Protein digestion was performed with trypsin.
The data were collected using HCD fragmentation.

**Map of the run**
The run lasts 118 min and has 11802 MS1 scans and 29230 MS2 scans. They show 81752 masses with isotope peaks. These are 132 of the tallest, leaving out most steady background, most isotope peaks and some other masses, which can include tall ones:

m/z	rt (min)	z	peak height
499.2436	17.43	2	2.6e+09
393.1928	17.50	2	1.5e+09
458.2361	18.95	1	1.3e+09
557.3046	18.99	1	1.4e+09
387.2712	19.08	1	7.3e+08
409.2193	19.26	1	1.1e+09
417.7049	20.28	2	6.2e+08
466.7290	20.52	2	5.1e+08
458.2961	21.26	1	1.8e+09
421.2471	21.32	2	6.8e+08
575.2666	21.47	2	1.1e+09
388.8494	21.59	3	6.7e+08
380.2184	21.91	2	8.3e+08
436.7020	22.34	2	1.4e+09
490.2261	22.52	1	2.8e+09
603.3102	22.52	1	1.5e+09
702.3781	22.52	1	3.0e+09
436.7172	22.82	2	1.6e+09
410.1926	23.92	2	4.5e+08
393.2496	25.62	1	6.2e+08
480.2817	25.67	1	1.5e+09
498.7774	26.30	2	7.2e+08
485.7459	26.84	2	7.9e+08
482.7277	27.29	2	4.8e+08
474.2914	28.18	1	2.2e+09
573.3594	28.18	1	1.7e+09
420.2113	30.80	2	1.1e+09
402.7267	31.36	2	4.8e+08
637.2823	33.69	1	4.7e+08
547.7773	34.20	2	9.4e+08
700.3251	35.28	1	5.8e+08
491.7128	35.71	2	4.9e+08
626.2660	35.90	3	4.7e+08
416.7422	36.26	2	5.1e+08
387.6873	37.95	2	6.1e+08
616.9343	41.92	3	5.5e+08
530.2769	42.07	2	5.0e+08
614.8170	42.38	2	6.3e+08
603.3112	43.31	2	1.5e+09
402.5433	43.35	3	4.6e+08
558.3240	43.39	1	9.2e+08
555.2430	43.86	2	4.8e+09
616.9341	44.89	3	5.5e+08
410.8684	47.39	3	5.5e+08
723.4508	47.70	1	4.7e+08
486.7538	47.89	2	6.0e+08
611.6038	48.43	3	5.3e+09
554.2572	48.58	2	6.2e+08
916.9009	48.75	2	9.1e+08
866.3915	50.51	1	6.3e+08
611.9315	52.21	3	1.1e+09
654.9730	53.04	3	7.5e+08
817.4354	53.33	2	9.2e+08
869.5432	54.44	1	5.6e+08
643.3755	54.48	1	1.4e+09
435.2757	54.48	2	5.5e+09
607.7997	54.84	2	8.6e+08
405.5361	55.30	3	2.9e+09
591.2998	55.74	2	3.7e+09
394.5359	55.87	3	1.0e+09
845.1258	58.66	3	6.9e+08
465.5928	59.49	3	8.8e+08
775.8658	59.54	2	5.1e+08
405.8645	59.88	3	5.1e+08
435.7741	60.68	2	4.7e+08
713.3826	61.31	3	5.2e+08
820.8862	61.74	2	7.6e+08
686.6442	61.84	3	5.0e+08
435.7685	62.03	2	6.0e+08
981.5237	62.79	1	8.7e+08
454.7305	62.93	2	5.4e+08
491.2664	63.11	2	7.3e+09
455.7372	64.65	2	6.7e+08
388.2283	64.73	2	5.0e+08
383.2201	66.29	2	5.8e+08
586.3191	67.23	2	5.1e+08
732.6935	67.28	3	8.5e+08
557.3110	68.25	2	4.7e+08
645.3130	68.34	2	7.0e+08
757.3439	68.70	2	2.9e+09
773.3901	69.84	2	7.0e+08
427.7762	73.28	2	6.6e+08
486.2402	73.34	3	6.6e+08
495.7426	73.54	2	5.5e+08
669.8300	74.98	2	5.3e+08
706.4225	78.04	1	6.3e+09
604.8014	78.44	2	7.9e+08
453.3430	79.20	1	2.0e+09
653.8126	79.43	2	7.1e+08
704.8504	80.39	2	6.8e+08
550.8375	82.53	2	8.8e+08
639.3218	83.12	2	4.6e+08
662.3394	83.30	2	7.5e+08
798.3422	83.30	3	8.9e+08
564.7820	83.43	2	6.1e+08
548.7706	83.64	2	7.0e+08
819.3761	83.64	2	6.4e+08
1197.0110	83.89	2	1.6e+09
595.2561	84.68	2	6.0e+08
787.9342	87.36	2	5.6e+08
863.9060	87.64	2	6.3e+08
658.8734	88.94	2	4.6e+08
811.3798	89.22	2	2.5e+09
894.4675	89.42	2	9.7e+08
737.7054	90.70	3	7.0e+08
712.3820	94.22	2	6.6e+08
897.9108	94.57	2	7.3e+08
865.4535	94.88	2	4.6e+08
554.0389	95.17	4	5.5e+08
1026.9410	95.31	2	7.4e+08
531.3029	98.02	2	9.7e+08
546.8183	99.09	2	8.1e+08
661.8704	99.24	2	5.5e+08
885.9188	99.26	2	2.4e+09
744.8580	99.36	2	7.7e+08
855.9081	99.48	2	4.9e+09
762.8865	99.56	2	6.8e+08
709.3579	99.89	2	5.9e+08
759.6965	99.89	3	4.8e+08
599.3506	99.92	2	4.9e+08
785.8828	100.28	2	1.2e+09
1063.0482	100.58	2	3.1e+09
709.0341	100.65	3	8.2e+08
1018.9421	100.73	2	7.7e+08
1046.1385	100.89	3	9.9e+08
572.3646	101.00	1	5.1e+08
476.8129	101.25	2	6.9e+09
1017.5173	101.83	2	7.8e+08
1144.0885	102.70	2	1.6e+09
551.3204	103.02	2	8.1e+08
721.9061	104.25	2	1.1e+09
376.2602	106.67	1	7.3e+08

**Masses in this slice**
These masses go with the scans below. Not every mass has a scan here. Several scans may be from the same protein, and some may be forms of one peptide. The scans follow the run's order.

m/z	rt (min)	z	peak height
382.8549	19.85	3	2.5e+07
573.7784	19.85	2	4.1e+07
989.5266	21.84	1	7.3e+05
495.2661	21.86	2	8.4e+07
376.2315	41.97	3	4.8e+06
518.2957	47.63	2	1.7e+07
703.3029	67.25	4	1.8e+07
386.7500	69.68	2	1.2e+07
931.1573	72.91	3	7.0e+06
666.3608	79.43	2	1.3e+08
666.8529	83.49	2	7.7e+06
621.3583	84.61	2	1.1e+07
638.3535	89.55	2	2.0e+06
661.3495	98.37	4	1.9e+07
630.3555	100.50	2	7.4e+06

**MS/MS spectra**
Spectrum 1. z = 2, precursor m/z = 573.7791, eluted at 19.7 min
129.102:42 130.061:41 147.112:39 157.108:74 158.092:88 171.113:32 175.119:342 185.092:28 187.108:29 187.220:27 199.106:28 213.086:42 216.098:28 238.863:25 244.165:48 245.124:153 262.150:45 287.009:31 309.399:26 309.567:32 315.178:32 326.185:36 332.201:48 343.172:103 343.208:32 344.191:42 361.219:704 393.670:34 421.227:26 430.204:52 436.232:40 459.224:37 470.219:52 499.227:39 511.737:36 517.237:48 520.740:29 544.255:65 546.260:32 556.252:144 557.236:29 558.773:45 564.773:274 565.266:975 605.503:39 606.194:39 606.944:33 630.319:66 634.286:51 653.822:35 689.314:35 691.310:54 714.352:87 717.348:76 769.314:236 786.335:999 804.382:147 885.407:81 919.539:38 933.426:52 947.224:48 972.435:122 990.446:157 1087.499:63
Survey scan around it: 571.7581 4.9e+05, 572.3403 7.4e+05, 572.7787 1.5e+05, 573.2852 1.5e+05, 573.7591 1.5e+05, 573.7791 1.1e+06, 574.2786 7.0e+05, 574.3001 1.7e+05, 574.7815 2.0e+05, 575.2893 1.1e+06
Top hit: RGESSGPDVSR 99%
Marked peaks: 157.11: y1-18, 158.09: y1-17, 175.12: y1, 185.09: internal PD-28, 187.11: internal VS, 213.09: internal PD, 245.12: y2-17, 262.15: y2, 315.18: a3, 343.17: b3, 343.21: y3-18, 344.19: y3-17, 361.22: y3, 393.67: b8^2, 430.20: b4, 459.22: y4-17, 499.23: b5-18, 517.24: b5, 556.25: b6-18, 557.24: b6-17, 564.77: precursor-18^2, 565.27: precursor-17^2, 630.32: y6, 717.35: y7, 769.31: b8-17, 786.34: b8, 804.38: y8, 885.41: b9, 933.43: y9, 972.44: b10, 990.45: y10

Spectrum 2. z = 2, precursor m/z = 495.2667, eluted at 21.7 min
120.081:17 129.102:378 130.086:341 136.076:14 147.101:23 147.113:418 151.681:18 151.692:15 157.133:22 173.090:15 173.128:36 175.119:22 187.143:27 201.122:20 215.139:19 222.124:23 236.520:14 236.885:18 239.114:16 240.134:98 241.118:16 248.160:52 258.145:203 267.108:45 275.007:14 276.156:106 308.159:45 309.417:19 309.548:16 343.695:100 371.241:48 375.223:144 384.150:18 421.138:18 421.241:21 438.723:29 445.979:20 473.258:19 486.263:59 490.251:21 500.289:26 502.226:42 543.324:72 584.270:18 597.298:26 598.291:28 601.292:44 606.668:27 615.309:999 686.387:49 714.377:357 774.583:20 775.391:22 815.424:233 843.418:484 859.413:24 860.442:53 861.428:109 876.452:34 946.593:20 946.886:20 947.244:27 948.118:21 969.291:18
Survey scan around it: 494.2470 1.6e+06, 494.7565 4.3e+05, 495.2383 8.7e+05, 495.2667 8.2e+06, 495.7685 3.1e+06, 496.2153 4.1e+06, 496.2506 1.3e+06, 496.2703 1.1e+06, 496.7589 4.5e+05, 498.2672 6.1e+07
Top hit: ITREDVEK 99%
Marked peaks: 129.10: y1-18, 130.09: y1-17, 147.11: y1, 187.14: a2, 215.14: b2, 258.15: y2-18, 276.16: y2, 308.16: b5^2, 371.24: b3, 375.22: y3, 438.72: y7^2, 486.26: precursor-18^2, 490.25: y4, 500.29: b4, 502.23: internal TRED, 597.30: b5-18, 598.29: b5-17, 615.31: b5, 686.39: a6, 714.38: b6, 775.39: y6, 815.42: a7, 843.42: b7, 859.41: y7-17, 876.45: y7

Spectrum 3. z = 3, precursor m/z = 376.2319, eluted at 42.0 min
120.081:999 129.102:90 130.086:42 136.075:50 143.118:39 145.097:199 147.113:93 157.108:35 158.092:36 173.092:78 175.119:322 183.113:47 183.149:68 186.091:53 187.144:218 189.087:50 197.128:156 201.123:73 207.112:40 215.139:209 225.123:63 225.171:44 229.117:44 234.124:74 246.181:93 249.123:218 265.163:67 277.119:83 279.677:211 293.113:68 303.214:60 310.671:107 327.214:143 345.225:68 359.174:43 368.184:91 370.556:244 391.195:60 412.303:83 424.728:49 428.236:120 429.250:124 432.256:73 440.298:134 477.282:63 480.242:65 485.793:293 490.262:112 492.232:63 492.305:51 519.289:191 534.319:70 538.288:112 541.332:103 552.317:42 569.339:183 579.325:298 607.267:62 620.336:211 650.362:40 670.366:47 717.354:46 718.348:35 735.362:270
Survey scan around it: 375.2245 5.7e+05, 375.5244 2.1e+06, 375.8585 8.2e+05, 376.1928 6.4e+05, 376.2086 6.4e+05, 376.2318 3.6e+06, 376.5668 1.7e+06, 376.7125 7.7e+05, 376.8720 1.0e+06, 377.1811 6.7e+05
Top hit: RLGIEINRR 99%
Marked peaks: 157.11: y1-18, 158.09: y1-17, 175.12: y1, 279.68: y4^2, 327.21: b3, 370.56: precursor-17^3, 412.30: a4, 428.24: y3-17, 429.25: y7^2, 440.30: b4, 477.28: y8-17^2, 485.79: y8^2, 552.32: b5-17, 569.34: b5, 670.37: y5-17
Probably co-isolated: FELDTSERK [z=3] - 147.11: y1, 277.12: b2, 303.21: y2, 432.26: y3, 519.29: y4, 620.34: y5, 735.36: y6

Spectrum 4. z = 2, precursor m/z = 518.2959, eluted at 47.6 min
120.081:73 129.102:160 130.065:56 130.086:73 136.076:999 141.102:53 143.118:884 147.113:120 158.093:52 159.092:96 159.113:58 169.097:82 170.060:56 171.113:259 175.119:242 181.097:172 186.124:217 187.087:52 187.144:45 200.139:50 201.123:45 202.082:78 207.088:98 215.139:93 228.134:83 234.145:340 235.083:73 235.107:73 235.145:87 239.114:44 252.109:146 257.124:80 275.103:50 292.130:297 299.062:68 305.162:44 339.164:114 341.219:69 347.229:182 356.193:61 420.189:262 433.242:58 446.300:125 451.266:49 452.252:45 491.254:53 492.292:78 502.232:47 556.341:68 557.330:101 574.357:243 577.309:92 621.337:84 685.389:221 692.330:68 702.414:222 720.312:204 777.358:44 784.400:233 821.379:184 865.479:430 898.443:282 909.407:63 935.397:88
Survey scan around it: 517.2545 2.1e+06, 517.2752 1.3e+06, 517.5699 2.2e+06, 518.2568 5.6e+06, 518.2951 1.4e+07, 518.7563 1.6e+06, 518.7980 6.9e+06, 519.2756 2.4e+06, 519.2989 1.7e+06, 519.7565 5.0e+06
Top hit: AVYQQVISK 99%
Marked peaks: 129.10: y1-18, 130.09: y1-17, 136.08: Y immonium, 143.12: a2, 147.11: y1, 171.11: b2, 200.14: internal QV-28, 201.12: internal IS, 215.14: y4-17^2, 228.13: internal QV, 234.15: y2, 257.12: internal QQ, 292.13: internal YQ, 341.22: internal QVI, 347.23: y3, 356.19: internal QQV, 420.19: internal YQQ, 433.24: y7^2, 446.30: y4, 556.34: y5-18, 557.33: y5-17, 574.36: y5, 685.39: y6-17, 702.41: y6, 865.48: y7

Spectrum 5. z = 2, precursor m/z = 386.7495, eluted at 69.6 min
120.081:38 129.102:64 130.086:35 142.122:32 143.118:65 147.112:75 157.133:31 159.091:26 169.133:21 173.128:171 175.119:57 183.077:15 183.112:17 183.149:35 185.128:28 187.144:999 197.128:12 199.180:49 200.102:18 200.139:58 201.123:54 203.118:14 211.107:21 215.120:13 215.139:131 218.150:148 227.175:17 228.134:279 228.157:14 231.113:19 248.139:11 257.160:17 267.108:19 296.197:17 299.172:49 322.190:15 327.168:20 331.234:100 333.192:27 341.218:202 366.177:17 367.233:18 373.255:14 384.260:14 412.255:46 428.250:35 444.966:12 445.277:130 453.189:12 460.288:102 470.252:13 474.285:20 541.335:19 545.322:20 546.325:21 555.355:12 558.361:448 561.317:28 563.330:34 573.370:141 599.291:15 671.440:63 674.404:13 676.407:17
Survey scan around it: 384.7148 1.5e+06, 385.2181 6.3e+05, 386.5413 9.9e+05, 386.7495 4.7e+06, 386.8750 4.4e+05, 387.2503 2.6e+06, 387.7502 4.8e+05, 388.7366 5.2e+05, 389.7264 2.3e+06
Top hit: TLLNLAK 99%
Marked peaks: 129.10: y1-18, 130.09: y1-17, 147.11: y1, 157.13: internal LA-28, 185.13: internal LA, 187.14: a2, 197.13: b2-18, 199.18: internal LL-28, 200.14: y2-18, 201.12: y2-17, 215.14: b2, 218.15: y2, 227.18: internal LL, 228.13: internal LN, 299.17: internal NLA, 331.23: y3, 341.22: internal LLN, 412.26: internal LNLA, 428.25: y4-17, 445.28: y4, 541.34: y5-17, 555.36: b5, 558.36: y5, 671.44: y6

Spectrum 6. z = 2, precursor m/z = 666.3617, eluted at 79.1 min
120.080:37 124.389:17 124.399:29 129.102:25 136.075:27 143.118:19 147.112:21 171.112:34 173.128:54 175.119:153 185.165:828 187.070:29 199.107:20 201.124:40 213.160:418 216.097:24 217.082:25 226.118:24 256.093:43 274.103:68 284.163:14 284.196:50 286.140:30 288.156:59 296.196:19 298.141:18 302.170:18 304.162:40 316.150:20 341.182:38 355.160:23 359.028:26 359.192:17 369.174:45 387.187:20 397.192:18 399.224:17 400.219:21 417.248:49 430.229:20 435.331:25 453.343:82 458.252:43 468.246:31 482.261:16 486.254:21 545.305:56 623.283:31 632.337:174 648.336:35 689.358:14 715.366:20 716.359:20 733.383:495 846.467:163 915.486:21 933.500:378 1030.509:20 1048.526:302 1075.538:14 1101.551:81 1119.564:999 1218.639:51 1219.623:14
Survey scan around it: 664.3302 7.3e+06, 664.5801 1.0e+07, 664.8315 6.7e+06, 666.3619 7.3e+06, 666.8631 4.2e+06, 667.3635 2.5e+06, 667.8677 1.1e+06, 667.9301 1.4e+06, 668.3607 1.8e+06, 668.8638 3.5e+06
Top hit: LVADSITSQLER 99%
Marked peaks: 143.12: internal VA-28, 171.11: internal VA, 173.13: internal SI-28, 175.12: y1, 185.17: a2, 187.07: internal AD, 201.12: internal SI, 213.16: b2, 216.10: internal SQ, 256.09: internal ADS-18, 274.10: internal ADS, 284.16: internal SIT-18, 284.20: b3, 286.14: internal VAD, 298.14: internal DSI-18, 302.17: internal SIT, 304.16: y2, 316.15: internal DSI, 387.19: internal ADSI, 399.22: b4, 400.22: y3-17, 417.25: y3, 430.23: internal ITSQ, 458.25: y8-18^2, 468.25: b5-18, 486.25: b5, 545.31: y4, 632.34: y5, 715.37: y6-18, 716.36: y6-17, 733.38: y6, 846.47: y7, 915.49: b9, 933.50: y8, 1030.51: y9-18, 1048.53: y9, 1101.55: y10-18, 1119.56: y10, 1218.64: y11

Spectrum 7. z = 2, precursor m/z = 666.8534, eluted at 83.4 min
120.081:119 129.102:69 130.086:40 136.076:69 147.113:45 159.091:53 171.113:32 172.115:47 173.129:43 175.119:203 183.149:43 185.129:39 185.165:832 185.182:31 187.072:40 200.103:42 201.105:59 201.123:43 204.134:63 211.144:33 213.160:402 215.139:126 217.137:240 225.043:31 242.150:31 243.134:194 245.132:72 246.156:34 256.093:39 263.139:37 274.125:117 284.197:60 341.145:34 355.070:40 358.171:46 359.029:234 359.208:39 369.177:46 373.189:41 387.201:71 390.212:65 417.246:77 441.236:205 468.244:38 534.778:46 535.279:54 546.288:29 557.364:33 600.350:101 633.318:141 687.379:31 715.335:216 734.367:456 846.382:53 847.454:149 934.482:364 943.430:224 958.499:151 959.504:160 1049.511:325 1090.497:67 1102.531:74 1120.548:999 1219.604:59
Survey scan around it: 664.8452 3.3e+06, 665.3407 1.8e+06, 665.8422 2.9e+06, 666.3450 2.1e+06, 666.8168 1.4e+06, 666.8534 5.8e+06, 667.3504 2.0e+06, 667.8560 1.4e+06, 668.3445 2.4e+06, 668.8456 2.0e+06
Against scan 6, the neutral mass is about 0.98 Da heavier. Shared peaks include scan 6's b2, b3, y1 and y3. Shifted by that mass: scan 6's y4 to 546.29, y5 to 633.32, y6 to 734.37, y7 to 847.45, y8 to 934.48.
Top hit: LVADSITSQ(+0.98)LER 99%
Marked peaks: 171.11: internal VA, 173.13: internal SI-28, 175.12: y1, 185.17: a2, 187.07: internal AD, 201.12: internal SI, 213.16: b2, 215.14: internal IT, 243.13: internal Q(+0.98)L, 284.20: b3, 417.25: y3, 468.24: b5-18, 546.29: y4, 633.32: y5, 734.37: y6, 847.45: y7, 934.48: y8, 1049.51: y9, 1102.53: y10-18, 1120.55: y10

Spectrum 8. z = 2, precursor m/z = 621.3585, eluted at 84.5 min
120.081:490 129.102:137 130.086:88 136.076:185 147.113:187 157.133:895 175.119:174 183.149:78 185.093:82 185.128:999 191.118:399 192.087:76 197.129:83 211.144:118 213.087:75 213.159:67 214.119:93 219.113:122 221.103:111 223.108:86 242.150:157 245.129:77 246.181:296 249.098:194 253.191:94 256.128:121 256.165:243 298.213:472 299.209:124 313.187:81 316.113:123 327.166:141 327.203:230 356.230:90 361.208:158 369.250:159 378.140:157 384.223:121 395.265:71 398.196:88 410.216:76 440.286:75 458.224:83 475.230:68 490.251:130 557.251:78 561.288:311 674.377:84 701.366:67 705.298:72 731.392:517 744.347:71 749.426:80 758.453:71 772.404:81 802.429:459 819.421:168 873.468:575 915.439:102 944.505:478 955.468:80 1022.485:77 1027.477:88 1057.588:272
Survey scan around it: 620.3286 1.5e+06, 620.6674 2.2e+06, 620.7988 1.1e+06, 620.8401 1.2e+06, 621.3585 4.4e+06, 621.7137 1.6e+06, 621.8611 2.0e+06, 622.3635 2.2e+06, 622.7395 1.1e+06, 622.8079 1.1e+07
Top hit: AILAAAGIAEN(+0.98)VK 99%
Marked peaks: 129.10: y1-18, 130.09: y1-17, 147.11: y1, 157.13: a2, 185.13: b2, 214.12: internal AAA, 242.15: internal AGI, 246.18: y2, 256.17: internal LAA, 298.21: b3, 313.19: internal AAGI, 316.11: internal AEN(+0.98), 327.20: internal LAAA, 361.21: y3, 369.25: b4, 440.29: b5, 490.25: y4, 561.29: y5, 674.38: y6, 731.39: y7, 802.43: y8, 873.47: y9, 944.51: y10, 1057.59: y11

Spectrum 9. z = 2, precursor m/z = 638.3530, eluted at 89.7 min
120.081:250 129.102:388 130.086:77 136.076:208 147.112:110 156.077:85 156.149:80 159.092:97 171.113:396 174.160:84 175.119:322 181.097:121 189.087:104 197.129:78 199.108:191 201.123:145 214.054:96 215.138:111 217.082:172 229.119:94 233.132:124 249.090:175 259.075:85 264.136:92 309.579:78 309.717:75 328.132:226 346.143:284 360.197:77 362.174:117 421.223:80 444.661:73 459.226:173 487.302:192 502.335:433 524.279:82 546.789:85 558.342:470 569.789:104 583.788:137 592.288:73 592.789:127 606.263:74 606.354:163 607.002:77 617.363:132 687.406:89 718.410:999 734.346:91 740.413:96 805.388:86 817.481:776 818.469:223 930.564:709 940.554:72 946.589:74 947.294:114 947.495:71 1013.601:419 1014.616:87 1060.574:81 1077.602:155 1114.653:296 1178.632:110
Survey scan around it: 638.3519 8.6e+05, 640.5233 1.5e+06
Top hit: PTM(+15.99)LVTDLTLR 99%
Marked peaks: 171.11: a2, 175.12: y1, 181.10: b2-18, 189.09: internal TD-28, 197.13: internal LT-18, 199.11: b2, 201.12: internal VT, 215.14: internal LT, 217.08: internal TD, 229.12: internal DL, 249.09: internal TM(+15.99), 328.13: b3-18, 346.14: b3, 360.20: internal M(+15.99)LV, 362.17: internal TM(+15.99)L, 459.23: b4, 502.34: y4, 606.35: precursor-64^2, 617.36: y5, 718.41: y6, 817.48: y7, 930.56: y8, 1013.60: y9-64, 1060.57: y9-17, 1077.60: y9, 1114.65: y10-64

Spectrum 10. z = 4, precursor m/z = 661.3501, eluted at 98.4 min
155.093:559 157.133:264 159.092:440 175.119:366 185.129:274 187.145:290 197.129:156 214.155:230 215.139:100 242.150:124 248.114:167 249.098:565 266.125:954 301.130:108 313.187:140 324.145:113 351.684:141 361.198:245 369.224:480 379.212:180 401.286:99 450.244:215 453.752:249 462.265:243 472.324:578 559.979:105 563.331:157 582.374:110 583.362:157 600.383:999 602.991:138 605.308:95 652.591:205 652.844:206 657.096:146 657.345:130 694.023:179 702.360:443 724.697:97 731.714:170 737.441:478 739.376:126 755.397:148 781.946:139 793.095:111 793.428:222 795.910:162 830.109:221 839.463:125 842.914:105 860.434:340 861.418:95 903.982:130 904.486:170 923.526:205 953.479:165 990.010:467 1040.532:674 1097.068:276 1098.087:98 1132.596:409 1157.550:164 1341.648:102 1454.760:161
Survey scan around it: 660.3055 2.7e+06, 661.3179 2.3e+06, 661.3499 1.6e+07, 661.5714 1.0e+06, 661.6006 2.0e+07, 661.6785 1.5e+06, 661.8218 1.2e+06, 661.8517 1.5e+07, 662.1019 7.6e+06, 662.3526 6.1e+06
Top hit: RQLALTGDEDRLSLEWHQALLR plus a sodium ion in place of a proton (+21.982 Da), site not determined 40%
Marked peaks: 159.09: W immonium, 175.12: y1, 313.19: internal QLA, 369.22: y6^2, 401.29: y3, 450.24: internal HQAL, 453.75: y7-17^2, 462.27: y7^2, 472.32: y4, 582.37: b5, 583.36: y5-17, 600.38: y5, 657.10: precursor-17^4, 657.35: precursor-17^4 M+1, 737.44: y6, 739.38: b13^2, 795.91: b14^2, 860.43: b15^2, 923.53: y7, 953.48: b16^2

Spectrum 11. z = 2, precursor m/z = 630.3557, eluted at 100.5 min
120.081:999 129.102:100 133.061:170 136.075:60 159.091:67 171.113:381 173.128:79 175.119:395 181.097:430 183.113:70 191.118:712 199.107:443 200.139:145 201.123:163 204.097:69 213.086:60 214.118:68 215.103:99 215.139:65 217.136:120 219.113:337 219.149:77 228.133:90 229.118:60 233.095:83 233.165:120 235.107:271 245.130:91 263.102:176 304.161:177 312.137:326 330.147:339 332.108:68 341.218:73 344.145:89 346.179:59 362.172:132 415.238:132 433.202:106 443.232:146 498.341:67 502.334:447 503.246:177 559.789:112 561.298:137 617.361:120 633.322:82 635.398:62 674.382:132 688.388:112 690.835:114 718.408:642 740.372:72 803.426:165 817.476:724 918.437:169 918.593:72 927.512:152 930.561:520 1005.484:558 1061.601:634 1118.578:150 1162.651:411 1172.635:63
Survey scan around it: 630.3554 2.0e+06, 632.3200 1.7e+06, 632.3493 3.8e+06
Relative to scan 9, the neutral mass is about 15.99 Da lighter. Shared peaks include that scan's b2, y1, y4, y5, y6, y7 and y8. Shifted by that mass: that scan's b3 to 330.15, b4 to 443.23, y9 to 1061.60.
Top hit: PTMLVTDLTLR 99%
Marked peaks: 171.11: a2, 173.13: internal VT-28, 175.12: y1, 181.10: b2-18, 183.11: internal VT-18, 199.11: b2, 201.12: internal VT, 215.14: internal LT, 217.14: internal ML-28, 229.12: internal DL, 233.10: internal TM, 245.13: internal ML, 312.14: b3-18, 330.15: b3, 346.18: internal TML, 415.24: a4, 443.23: b4, 502.33: y4, 617.36: y5, 718.41: y6, 817.48: y7, 930.56: y8, 1061.60: y9, 1162.65: y10

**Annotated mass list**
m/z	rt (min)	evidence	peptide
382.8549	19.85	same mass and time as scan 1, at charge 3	RGESSGPDVSR
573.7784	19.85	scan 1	RGESSGPDVSR
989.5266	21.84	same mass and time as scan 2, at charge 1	ITREDVEK
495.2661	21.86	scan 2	ITREDVEK
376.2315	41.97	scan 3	RLGIEINRR
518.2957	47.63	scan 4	AVYQQVISK
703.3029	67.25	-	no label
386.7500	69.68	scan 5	TLLNLAK
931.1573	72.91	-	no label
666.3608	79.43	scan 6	LVADSITSQLER
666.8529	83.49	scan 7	LVADSITSQ(+0.98)LER
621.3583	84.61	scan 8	AILAAAGIAEN(+0.98)VK
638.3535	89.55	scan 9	PTM(+15.99)LVTDLTLR
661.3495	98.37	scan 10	RQLALTGDEDRLSLEWHQALLR plus a sodium ion in place of a proton (+21.982 Da), site not determined (only a guess)
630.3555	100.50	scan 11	PTMLVTDLTLR